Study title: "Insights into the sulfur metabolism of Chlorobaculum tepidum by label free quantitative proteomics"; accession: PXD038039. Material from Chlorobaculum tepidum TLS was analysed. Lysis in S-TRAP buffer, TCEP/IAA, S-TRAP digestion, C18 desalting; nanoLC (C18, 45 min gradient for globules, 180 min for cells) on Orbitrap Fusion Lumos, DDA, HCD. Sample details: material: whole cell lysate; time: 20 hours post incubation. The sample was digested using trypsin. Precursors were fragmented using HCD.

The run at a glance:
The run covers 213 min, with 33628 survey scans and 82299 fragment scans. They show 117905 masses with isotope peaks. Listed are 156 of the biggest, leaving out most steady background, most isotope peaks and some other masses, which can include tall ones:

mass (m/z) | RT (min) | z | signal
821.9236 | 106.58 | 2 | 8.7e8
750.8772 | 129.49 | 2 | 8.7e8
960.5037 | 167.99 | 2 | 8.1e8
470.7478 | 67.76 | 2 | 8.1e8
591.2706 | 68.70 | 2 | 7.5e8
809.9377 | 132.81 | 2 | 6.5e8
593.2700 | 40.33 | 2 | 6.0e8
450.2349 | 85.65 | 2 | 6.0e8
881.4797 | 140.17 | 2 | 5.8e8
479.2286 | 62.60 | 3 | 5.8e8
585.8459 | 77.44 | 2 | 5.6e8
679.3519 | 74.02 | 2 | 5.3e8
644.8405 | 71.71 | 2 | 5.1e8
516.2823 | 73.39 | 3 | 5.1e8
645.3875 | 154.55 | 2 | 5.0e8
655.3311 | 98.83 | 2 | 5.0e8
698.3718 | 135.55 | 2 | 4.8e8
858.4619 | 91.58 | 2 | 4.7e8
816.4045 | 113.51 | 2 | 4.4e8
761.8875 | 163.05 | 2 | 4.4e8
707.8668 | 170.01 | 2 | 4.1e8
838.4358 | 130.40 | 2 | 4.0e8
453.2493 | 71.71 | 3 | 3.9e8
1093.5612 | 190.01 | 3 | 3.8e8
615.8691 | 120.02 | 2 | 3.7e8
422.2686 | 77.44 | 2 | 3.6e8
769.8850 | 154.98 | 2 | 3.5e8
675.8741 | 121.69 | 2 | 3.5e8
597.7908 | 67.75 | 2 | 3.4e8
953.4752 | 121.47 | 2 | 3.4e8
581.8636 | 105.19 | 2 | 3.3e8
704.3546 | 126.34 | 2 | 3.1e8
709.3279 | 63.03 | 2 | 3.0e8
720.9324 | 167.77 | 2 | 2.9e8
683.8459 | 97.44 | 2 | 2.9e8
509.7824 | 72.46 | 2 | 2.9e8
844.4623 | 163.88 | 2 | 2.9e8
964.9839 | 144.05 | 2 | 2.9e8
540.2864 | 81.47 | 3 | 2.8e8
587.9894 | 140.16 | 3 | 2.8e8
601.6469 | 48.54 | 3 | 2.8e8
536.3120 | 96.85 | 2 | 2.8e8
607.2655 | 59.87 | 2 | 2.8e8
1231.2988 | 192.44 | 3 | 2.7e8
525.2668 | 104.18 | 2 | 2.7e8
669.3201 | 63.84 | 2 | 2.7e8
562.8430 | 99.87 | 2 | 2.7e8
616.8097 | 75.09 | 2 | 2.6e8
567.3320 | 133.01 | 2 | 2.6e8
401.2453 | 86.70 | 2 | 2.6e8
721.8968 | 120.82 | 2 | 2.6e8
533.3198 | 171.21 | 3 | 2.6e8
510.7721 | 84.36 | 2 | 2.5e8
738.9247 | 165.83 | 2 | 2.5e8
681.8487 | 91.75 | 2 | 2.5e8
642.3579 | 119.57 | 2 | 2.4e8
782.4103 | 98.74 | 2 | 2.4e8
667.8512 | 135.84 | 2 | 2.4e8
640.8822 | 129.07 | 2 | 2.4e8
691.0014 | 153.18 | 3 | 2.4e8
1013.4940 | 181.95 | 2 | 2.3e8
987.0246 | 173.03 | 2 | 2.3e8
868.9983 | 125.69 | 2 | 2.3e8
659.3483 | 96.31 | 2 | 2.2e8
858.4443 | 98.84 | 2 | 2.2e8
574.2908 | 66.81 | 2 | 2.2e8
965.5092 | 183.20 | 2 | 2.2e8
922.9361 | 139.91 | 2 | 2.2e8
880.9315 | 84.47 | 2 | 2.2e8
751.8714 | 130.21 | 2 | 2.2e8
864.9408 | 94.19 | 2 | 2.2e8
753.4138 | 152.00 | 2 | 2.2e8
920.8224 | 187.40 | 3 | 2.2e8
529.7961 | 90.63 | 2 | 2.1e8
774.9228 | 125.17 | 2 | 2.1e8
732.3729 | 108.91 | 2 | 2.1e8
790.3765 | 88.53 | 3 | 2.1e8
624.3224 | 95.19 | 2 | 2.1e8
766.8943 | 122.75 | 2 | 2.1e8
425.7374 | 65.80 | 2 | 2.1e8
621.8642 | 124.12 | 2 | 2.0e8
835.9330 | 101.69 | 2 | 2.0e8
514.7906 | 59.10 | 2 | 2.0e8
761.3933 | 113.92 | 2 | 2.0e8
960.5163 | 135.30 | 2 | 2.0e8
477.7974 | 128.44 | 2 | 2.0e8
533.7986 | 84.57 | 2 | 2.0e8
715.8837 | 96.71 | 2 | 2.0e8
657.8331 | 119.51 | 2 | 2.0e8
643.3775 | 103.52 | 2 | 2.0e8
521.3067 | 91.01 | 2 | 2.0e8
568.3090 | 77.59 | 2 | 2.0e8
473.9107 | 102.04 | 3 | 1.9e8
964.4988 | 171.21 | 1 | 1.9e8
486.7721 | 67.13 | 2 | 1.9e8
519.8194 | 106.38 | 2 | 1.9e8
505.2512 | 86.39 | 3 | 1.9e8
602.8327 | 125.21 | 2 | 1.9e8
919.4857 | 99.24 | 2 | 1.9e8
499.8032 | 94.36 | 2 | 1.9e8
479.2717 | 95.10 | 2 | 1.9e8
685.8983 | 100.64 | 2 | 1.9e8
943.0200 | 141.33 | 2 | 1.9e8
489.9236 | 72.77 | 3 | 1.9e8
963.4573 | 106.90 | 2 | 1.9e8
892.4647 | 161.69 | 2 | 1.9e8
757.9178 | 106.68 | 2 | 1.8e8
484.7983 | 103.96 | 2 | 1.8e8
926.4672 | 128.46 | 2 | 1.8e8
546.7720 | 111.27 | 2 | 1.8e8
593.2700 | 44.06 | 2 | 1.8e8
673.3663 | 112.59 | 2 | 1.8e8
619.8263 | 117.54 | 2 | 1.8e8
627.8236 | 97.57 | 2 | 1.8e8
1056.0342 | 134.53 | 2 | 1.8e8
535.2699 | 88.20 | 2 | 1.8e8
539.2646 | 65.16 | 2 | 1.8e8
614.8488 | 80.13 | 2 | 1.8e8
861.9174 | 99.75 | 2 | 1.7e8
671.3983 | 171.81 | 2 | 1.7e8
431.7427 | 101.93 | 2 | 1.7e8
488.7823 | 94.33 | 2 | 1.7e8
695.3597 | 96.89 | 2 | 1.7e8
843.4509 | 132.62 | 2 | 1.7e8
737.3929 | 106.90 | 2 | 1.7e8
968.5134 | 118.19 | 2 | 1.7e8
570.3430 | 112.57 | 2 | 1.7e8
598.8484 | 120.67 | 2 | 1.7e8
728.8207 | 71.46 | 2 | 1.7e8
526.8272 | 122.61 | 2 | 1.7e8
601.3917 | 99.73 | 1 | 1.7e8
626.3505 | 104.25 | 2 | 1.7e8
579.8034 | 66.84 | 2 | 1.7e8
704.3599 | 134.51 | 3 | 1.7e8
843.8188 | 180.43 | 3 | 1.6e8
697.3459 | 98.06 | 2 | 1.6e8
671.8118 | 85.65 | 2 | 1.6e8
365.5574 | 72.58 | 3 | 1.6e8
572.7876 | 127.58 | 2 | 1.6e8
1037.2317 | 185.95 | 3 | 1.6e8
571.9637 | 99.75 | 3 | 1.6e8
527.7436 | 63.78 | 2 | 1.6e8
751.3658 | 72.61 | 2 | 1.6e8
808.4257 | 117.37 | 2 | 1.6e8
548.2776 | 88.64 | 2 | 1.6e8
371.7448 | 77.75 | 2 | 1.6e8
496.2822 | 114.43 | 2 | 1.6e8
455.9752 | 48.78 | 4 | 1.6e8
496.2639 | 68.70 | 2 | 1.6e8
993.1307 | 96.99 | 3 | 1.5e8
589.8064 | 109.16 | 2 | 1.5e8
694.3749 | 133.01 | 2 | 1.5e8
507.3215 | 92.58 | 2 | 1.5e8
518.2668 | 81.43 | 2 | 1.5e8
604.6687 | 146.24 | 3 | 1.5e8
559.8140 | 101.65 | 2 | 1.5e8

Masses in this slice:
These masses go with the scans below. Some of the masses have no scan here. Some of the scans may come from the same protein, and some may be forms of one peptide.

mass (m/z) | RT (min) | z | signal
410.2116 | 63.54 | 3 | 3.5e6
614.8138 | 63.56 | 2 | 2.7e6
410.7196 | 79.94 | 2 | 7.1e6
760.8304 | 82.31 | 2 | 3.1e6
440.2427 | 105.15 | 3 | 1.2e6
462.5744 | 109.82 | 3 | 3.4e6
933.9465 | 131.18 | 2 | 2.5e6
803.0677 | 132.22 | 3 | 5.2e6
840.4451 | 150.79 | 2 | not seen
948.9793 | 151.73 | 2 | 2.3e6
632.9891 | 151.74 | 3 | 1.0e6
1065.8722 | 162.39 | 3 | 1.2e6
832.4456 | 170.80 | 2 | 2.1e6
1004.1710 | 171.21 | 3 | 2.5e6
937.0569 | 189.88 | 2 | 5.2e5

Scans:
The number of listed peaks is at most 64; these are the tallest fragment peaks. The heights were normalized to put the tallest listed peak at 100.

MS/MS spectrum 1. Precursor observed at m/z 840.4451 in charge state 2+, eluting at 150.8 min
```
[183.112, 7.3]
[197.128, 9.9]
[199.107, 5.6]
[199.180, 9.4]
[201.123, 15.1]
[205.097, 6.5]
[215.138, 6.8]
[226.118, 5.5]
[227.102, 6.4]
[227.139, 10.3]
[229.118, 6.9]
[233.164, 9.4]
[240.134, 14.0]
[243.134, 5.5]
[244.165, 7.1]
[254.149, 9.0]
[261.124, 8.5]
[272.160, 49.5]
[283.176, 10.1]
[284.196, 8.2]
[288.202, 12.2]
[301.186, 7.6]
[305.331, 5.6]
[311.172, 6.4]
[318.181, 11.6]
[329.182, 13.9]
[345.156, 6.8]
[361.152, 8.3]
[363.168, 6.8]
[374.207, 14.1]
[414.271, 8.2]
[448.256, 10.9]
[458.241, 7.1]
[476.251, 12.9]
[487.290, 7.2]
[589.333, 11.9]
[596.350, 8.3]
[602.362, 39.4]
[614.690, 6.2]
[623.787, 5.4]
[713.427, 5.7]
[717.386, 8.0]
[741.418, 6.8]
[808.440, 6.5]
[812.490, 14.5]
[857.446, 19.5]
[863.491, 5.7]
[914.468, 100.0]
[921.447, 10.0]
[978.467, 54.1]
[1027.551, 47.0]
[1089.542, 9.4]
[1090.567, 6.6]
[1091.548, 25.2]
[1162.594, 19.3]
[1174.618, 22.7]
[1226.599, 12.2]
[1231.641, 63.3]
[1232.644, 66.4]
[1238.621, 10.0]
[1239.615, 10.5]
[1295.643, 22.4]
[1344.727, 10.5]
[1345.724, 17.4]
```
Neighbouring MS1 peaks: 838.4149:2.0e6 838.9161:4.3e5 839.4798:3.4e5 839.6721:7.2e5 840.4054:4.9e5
Shortlist: {"TGIIGFIGGM(+15.99)DSNIIR": "98%"}
Ions assigned: 244.165 = a3, 254.149 = b3-H2O, 272.160 = b3, 284.196 = int(GII), 288.202 = y2, 318.181 = int(IGF), 589.333 = b6, 602.362 = y5, 717.386 = y6, 808.440 = parent-CH4SO++, 857.446 = y8-CH4SO, 914.468 = y9-CH4SO, 921.447 = y8, 978.467 = y9, 1027.551 = y10-CH4SO, 1091.548 = y10, 1174.618 = y11-CH4SO, 1231.641 = y12-CH4SO, 1232.644 = y12-CH4SO iso1, 1238.621 = y11, 1239.615 = y11 iso1, 1295.643 = y12, 1344.727 = y13-CH4SO

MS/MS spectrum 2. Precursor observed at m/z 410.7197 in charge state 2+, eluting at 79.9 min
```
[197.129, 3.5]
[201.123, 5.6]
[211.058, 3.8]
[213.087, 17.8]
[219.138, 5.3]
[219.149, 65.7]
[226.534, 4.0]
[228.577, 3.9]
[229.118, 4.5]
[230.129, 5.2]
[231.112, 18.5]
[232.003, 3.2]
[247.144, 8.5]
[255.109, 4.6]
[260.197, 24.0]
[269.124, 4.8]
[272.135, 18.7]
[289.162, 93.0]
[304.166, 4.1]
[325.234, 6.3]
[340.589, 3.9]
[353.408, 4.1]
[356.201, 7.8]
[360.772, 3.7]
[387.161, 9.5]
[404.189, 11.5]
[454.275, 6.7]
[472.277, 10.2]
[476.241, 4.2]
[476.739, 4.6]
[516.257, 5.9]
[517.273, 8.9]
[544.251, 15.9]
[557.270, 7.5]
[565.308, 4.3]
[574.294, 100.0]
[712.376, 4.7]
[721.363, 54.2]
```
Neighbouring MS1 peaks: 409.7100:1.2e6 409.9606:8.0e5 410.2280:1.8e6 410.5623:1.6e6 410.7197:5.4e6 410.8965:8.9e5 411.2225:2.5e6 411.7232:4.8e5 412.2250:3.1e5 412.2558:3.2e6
Shortlist: {"VFGLDNR": "99%"}
Ions assigned: 201.123 = int(LD-CO), 219.149 = a2, 229.118 = int(LD), 247.144 = b2, 272.135 = y2-NH3, 289.162 = y2, 304.166 = b3, 387.161 = y3-NH3, 404.189 = y3, 517.273 = y4, 557.270 = y5-NH3, 574.294 = y5, 721.363 = y6

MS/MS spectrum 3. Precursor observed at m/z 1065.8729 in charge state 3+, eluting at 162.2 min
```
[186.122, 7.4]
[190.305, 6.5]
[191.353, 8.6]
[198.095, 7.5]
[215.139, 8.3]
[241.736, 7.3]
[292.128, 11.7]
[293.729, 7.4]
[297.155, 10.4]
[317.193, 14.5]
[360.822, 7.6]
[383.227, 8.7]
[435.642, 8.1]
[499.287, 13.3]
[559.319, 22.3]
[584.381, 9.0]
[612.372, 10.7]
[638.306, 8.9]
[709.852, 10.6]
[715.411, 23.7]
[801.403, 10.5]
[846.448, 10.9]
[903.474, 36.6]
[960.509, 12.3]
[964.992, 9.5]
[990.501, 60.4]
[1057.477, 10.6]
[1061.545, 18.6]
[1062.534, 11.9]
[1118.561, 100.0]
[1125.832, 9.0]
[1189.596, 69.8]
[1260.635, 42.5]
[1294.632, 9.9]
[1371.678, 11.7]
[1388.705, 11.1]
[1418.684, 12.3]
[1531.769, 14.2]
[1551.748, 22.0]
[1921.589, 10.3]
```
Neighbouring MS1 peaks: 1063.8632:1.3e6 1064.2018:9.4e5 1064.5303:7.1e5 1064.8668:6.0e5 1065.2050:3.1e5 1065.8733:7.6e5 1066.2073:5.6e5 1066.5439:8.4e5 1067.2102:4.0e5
Shortlist: {"GKEIALGQYSQGADIIYQAAGASGMGVIEAAR": "99%"}
Ions assigned: 186.122 = b2, 292.128 = int(QY), 297.155 = b3-H2O, 317.193 = y3, 499.287 = b5, 559.319 = y5, 612.372 = b6, 709.852 = b14++, 715.411 = y7, 846.448 = y8, 903.474 = y9, 960.509 = b9, 990.501 = y10, 1061.545 = y11, 1118.561 = y12, 1189.596 = y13, 1260.635 = y14, 1371.678 = y15-NH3, 1388.705 = y15, 1418.684 = b14, 1531.769 = b15, 1551.748 = y16

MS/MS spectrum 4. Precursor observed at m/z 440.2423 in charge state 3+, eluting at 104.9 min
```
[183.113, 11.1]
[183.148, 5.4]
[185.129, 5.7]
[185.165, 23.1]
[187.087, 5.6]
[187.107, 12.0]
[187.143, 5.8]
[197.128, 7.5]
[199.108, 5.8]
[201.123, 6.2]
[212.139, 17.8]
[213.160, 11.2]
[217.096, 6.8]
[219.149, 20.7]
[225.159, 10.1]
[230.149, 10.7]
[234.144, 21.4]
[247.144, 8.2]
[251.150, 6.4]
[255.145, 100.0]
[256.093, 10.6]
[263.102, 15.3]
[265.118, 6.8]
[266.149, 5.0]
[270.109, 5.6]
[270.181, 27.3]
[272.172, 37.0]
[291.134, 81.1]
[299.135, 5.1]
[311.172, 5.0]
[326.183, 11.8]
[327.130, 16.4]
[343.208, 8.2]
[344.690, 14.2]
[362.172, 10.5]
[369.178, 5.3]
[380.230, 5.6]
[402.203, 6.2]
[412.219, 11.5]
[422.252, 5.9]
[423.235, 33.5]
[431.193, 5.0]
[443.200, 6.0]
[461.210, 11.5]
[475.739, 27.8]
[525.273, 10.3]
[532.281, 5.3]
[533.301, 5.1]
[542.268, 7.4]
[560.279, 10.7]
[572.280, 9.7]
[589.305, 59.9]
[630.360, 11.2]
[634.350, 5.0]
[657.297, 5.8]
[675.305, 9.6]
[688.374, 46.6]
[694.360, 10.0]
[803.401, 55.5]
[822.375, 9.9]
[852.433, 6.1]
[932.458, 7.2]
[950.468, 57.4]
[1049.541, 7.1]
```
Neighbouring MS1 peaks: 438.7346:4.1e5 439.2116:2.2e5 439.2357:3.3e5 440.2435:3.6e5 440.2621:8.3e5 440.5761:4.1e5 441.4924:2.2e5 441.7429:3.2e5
Shortlist: {"VGLVFDVGGRGDK": "99%"}
Ions assigned: 270.181 = b3, 344.690 = y7++, 362.172 = int(VFD), 402.203 = y8++, 475.739 = y9++, 525.273 = y10++, 532.281 = y5, 572.280 = y6-NH3, 589.305 = y6, 688.374 = y7, 803.401 = y8, 932.458 = y9-H2O, 950.468 = y9, 1049.541 = y10

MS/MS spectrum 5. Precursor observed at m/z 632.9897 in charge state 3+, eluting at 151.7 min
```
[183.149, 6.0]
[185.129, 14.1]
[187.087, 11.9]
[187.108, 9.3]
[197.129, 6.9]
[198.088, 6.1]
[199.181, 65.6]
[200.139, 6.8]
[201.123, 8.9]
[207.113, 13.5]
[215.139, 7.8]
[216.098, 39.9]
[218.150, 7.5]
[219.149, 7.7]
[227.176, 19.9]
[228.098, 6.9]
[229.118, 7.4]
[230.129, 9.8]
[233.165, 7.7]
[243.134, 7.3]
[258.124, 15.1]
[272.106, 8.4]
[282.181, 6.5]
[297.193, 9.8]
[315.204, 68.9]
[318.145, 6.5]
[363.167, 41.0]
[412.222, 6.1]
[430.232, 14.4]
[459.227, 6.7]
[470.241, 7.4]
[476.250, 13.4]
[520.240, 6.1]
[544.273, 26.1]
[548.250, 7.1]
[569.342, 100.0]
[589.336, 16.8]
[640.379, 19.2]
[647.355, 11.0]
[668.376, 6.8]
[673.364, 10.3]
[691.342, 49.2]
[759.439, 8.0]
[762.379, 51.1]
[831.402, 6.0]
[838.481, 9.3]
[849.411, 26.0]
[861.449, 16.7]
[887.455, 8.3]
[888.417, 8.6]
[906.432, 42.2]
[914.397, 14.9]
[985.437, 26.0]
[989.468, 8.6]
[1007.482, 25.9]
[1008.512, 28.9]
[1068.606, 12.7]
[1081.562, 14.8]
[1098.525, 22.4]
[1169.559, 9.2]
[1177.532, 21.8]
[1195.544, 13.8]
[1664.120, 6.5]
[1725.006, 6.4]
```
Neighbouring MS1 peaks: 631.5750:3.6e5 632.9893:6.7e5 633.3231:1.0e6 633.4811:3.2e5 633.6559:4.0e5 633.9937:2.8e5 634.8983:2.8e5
Shortlist: {"LITNFIGMTGSAFNDPAK": "99%"}
Ions assigned: 197.129 = int(IT-H2O), 198.088 = int(TN-H2O), 199.181 = a2, 200.139 = y2-H2O, 201.123 = y2-NH3, 215.139 = int(IT), 216.098 = int(TN), 218.150 = y2, 227.176 = b2, 297.193 = y3-H2O, 315.204 = y3, 363.167 = int(TNF), 412.222 = y4-H2O, 430.232 = y4, 476.250 = int(ITNF), 544.273 = y5, 589.336 = b5, 691.342 = y6, 759.439 = b7, 762.379 = y7, 831.402 = y8-H2O, 849.411 = y8, 888.417 = y9-H2O, 906.432 = y9, 989.468 = y10-H2O, 1007.482 = y10, 1177.532 = y12-H2O, 1195.544 = y12

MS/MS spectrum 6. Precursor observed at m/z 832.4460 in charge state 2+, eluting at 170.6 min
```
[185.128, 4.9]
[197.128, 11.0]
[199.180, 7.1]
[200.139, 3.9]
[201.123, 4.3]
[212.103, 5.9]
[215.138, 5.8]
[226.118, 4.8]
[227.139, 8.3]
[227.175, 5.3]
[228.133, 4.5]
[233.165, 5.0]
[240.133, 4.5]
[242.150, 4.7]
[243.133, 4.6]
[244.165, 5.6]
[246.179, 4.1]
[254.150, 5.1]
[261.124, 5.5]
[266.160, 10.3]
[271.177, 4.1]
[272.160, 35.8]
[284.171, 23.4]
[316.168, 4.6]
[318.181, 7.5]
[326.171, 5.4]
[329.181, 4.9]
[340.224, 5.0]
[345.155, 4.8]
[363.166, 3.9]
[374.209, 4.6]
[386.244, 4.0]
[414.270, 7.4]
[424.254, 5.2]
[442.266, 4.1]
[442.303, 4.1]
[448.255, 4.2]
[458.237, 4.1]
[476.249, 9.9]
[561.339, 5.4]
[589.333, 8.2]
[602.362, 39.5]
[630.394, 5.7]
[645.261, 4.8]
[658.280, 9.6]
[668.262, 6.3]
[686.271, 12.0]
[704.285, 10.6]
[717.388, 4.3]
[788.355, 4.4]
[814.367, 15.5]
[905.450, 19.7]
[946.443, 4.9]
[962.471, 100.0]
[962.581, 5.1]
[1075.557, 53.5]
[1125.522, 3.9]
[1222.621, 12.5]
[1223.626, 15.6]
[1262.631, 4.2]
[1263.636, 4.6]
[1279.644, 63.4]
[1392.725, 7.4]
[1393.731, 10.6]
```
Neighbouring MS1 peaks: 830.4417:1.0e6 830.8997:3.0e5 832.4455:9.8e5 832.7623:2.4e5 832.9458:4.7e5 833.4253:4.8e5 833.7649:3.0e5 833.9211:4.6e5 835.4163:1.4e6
Compared with scan 1, the neutral mass is about 16.00 Da lighter. Recurring here: that scan's b3, b6, y5 and y6. Shifted by that mass: scan 1's y8 to 905.450, y9 to 962.471, y10 to 1075.557, y11 to 1222.621, y12 to 1279.644.
Shortlist: {"TGIIGFIGGMDSNIIR": "99%"}
Ions assigned: 199.180 = int(II-CO), 200.139 = int(NI-CO), 227.175 = int(II), 228.133 = int(NI), 244.165 = a3, 254.150 = b3-H2O, 271.177 = y2-NH3, 272.160 = b3, 318.181 = int(IGF), 414.270 = a5, 424.254 = b5-H2O, 442.266 = b5, 561.339 = a6, 589.333 = b6, 602.362 = y5, 717.388 = y6, 905.450 = y8, 962.471 = y9, 1075.557 = y10, 1222.621 = y11, 1223.626 = y11 iso1, 1279.644 = y12, 1392.725 = y13, 1393.731 = y13 iso1

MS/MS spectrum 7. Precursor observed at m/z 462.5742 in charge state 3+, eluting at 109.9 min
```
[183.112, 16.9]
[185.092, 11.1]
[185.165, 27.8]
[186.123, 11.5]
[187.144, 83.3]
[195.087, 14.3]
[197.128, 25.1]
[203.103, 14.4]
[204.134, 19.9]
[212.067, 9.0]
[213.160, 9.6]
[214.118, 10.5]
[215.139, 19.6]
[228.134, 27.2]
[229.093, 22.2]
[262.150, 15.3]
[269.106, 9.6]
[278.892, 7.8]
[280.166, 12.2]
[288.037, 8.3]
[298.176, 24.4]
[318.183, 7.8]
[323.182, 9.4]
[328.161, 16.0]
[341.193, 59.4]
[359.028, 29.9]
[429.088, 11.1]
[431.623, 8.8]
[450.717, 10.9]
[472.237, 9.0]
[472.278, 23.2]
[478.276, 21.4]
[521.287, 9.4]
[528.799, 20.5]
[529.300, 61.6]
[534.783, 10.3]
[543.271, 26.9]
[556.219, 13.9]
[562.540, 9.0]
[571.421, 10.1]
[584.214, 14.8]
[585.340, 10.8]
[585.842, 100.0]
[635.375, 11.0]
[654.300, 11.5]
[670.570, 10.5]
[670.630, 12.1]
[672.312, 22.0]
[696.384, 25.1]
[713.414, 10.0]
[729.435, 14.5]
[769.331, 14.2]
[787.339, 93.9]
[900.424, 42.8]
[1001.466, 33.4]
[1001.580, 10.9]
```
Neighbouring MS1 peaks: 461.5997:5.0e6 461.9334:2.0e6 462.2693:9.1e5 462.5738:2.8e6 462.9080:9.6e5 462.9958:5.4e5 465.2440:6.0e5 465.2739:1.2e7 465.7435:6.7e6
Shortlist: {"AVLTTIDEAMHGK": "99%"}
Ions assigned: 186.123 = y2-H2O, 204.134 = y2, 323.182 = y3-H2O, 341.193 = y3, 450.717 = y8++, 472.237 = y4, 543.271 = y5, 654.300 = y6-H2O, 672.312 = y6, 769.331 = y7-H2O, 787.339 = y7, 900.424 = y8, 1001.466 = y9

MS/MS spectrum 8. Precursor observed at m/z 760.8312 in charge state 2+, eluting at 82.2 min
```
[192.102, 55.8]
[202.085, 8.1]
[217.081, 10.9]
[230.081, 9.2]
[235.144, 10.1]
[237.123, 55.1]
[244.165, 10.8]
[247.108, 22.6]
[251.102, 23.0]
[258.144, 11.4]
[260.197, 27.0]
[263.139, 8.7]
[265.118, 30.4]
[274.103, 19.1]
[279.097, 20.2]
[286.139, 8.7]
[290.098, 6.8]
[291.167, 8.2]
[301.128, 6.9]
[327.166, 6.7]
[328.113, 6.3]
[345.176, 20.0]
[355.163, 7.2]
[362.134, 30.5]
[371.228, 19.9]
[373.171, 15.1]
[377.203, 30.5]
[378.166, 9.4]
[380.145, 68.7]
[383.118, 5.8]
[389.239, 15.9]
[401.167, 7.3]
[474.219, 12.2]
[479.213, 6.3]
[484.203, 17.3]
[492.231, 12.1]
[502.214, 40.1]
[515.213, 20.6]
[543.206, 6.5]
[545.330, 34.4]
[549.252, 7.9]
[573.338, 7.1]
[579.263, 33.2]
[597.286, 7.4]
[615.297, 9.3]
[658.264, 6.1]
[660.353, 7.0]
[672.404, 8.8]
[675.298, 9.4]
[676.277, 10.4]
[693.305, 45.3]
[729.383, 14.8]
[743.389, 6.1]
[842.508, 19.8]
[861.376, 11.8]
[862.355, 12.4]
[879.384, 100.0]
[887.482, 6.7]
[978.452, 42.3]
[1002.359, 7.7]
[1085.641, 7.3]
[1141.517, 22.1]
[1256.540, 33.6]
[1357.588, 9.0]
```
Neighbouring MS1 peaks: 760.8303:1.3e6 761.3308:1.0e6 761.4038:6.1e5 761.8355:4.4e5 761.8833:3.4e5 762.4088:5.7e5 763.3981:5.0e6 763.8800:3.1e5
Shortlist: {"YTDYVWNSDTEK": "99%"}
Ions assigned: 217.081 = int(TD), 235.144 = int(YV-CO), 237.123 = a2, 247.108 = b2-H2O, 251.102 = int(DY-CO), 258.144 = y2-H2O, 263.139 = int(YV), 265.118 = b2, 279.097 = int(DY), 301.128 = int(WN), 362.134 = b3-H2O, 377.203 = y3, 378.166 = int(DYV), 380.145 = b3, 474.219 = y4-H2O, 479.213 = int(TDYV), 492.231 = y4, 515.213 = a4, 543.206 = b4, 579.263 = y5, 675.298 = y6-H2O, 676.277 = y6-NH3, 693.305 = y6, 861.376 = y7-H2O, 862.355 = y7-NH3, 879.384 = y7, 978.452 = y8, 1141.517 = y9, 1256.540 = y10, 1357.588 = y11

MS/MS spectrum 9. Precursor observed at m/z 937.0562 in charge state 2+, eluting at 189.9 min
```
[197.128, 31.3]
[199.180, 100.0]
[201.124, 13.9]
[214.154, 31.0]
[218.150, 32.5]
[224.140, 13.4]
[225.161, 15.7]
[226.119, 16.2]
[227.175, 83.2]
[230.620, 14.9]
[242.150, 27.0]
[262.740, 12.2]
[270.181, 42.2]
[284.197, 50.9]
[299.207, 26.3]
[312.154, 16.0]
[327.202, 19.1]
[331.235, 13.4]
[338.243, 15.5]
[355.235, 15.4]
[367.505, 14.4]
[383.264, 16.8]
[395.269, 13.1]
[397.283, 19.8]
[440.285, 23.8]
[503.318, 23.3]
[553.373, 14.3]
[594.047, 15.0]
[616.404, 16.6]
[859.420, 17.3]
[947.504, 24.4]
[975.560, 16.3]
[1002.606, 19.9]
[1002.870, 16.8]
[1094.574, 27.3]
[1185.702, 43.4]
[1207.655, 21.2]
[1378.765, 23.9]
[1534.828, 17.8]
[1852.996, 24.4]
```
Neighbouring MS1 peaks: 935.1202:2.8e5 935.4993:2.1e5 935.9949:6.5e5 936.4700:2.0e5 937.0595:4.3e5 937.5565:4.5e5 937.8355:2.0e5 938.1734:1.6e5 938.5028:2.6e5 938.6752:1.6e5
Shortlist: {"LIIGVGLLFTDDITAIAK": "98%"}
Ions assigned: 199.180 = a2, 201.124 = y2-NH3, 218.150 = y2, 227.175 = b2, 270.181 = int(IGV), 284.197 = int(IIG), 327.202 = int(IGVG), 331.235 = y3, 383.264 = int(IIGV), 397.283 = b4, 503.318 = y5, 553.373 = b6, 616.404 = y6, 947.504 = y9, 1094.574 = y10, 1207.655 = y11

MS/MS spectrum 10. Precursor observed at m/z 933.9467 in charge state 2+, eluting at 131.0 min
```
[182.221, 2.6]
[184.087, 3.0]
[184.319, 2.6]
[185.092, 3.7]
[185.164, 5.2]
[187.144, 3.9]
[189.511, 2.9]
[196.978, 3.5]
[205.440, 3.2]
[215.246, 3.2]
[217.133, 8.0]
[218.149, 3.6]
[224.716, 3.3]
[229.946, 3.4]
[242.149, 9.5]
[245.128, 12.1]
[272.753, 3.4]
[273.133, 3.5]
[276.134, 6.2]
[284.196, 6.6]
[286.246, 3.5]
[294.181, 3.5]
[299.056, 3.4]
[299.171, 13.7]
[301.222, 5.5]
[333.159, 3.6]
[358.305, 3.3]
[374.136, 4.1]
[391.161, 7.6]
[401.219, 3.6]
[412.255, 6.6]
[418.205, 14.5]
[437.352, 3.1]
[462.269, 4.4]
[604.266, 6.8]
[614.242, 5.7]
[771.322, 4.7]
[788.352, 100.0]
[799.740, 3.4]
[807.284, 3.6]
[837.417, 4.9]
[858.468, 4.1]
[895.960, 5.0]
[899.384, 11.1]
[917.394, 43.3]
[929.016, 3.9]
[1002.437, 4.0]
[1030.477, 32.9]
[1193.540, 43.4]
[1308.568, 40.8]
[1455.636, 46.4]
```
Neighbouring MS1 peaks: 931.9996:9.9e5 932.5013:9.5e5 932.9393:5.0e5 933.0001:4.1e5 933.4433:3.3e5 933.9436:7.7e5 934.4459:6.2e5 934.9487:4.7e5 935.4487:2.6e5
Shortlist: {"LGIQFDYIEPSGEGADR": "99%"}
Ions assigned: 185.092 = int(PS), 242.149 = int(IQ), 276.134 = int(QF), 284.196 = b3, 299.171 = int(GIQ), 391.161 = int(QFD), 412.255 = b4, 418.205 = y4, 604.266 = y6, 771.322 = y8-NH3, 788.352 = y8, 837.417 = b7, 899.384 = y9-H2O, 917.394 = y9, 1030.477 = y10, 1193.540 = y11, 1308.568 = y12, 1455.636 = y13

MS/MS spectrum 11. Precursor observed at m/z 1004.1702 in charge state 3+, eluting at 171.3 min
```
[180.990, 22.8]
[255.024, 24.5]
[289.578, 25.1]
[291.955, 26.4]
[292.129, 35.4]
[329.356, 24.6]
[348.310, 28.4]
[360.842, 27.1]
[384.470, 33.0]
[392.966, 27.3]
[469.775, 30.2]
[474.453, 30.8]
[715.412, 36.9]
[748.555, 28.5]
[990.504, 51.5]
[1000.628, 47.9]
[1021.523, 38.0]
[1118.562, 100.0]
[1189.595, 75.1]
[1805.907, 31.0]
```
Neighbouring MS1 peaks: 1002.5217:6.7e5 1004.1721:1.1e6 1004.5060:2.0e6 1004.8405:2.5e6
Shortlist: {"EIALGQYSQGADIIYQAAGASGMGVIEAAR": "60%"}
Ions assigned: 715.412 = y7, 990.504 = b9, 1118.562 = b11, 1189.595 = y13

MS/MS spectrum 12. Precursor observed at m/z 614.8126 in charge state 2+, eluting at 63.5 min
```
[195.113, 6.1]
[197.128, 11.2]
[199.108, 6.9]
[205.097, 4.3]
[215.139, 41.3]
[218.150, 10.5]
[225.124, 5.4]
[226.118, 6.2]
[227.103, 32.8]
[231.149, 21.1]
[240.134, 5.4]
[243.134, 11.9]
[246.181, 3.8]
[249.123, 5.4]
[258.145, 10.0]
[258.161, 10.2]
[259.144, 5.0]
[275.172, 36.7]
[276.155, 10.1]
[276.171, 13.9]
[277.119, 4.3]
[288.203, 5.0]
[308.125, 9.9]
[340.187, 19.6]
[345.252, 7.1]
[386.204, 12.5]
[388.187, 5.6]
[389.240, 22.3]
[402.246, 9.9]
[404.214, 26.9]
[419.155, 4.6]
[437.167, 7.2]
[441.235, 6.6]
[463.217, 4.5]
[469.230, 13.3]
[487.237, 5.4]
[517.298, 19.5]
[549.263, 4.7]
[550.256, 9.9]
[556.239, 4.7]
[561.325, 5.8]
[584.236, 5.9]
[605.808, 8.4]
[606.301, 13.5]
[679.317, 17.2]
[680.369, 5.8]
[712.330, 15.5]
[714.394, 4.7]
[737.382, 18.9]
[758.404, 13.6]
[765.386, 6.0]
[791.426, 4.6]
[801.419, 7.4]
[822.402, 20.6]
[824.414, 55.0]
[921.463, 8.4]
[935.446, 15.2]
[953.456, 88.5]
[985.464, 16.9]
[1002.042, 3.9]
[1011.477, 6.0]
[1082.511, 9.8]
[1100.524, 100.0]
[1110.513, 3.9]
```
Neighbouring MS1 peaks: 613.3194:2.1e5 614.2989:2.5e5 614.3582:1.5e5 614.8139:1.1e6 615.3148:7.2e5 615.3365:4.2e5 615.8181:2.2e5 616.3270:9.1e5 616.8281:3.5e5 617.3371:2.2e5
Shortlist: {"KFESGYIEGAK": "99%"}
Ions assigned: 218.150 = y2, 249.123 = int(FE-CO), 258.145 = y3-NH3, 258.161 = b2-H2O, 259.144 = b2-NH3, 275.172 = y3, 276.171 = b2, 277.119 = int(FE), 308.125 = int(SGY), 386.204 = y4-H2O, 388.187 = b3-NH3, 404.214 = y4, 437.167 = int(ESGY), 517.298 = y5, 549.263 = b5, 605.808 = parent-H2O++, 606.301 = parent-NH3++, 712.330 = b6, 737.382 = y7, 824.414 = y8, 935.446 = y9-H2O, 953.456 = y9, 1011.477 = b9, 1082.511 = b10, 1100.524 = y10
Further peaks fit a co-eluting peptide: EIYGGM(+15.99)SEVVK (2+), giving 243.134 = b2, 246.181 = y2, 345.252 = y3, 463.217 = b4, 561.325 = y5, 765.386 = y7, 822.402 = y8, 985.464 = y9

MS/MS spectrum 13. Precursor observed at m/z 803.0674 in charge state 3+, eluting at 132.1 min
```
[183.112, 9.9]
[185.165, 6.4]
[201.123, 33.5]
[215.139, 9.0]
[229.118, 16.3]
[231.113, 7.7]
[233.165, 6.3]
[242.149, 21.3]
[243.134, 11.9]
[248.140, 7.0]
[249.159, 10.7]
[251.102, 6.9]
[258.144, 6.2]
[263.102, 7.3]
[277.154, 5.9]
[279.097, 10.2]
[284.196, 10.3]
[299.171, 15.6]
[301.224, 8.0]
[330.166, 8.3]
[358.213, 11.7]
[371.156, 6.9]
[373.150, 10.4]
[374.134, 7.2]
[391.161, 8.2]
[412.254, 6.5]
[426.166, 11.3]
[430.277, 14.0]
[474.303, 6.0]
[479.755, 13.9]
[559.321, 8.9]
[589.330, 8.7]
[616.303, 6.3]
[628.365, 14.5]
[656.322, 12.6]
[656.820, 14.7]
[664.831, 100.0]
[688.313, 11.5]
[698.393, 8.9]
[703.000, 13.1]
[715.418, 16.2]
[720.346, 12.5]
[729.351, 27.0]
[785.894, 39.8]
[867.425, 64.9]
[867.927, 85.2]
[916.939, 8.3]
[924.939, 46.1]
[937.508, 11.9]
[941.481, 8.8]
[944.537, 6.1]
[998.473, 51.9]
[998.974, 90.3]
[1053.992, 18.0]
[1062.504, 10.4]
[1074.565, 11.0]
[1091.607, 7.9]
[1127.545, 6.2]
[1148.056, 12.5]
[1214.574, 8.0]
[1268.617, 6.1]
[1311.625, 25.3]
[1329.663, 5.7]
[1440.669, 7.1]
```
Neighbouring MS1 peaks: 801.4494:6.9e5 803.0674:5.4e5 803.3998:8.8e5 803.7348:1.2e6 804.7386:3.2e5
Shortlist: {"LGIQFDYIEPSGEGADREAALR": "99%"}
Ions assigned: 215.139 = int(IE-CO), 242.149 = int(IQ), 243.134 = int(IE), 249.159 = int(YI-CO), 251.102 = int(DY-CO), 263.102 = int(FD), 277.154 = int(YI), 279.097 = int(DY), 284.196 = b3, 299.171 = int(GIQ), 358.213 = y6++, 371.156 = int(EPSG), 391.161 = int(QFD), 412.254 = b4, 426.166 = int(FDY), 430.277 = y4, 479.755 = y9++, 559.321 = b5, 616.303 = y12++, 656.322 = y13-NH3++, 656.820 = y13-NH3++ iso1, 664.831 = y13++, 698.393 = y6-NH3, 715.418 = y6, 720.346 = y14-H2O++, 729.351 = y14++, 785.894 = y15++, 867.425 = y16++, 867.927 = y16++ iso1, 924.939 = b17++, 941.481 = y9-NH3, 998.473 = y18++, 998.974 = y18++ iso1, 1053.992 = y19-NH3++, 1062.504 = y19++, 1127.545 = y11-NH3, 1214.574 = y12-NH3, 1311.625 = y13-NH3, 1440.669 = y14-NH3

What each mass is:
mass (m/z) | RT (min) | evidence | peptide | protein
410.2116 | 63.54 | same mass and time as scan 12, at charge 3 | KFESGYIEGAK | bmpA
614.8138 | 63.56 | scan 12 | KFESGYIEGAK | bmpA
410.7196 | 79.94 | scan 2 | VFGLDNR | bmpA
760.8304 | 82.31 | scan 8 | YTDYVWNSDTEK | bmpA
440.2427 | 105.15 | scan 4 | VGLVFDVGGRGDK | bmpA
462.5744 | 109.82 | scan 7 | AVLTTIDEAMHGK | bmpA
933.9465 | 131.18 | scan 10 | LGIQFDYIEPSGEGADR | bmpA
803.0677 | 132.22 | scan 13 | LGIQFDYIEPSGEGADREAALR | bmpA
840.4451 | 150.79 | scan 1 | TGIIGFIGGM(+15.99)DSNIIR | bmpA
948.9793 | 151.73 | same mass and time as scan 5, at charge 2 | LITNFIGMTGSAFNDPAK | bmpA
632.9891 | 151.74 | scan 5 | LITNFIGMTGSAFNDPAK | bmpA
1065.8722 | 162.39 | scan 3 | GKEIALGQYSQGADIIYQAAGASGMGVIEAAR | bmpA
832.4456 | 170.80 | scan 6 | TGIIGFIGGMDSNIIR | bmpA
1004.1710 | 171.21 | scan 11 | EIALGQYSQGADIIYQAAGASGMGVIEAAR (uncertain) | bmpA, if the peptide is right
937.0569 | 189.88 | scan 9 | LIIGVGLLFTDDITAIAK | bmpA

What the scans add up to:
- Scans 1, 2, 3, 4, 5, 6, 7, 8, 9, 10, 12 and 13: 11 peptides of Basic membrane protein A (bmpA, Q8KDL1). These scans cover residues 43-55, 72-93, 103-120, 168-194, 202-251, 283-295 and 303-321 of its 347 residues. Scan 11 may belong here too.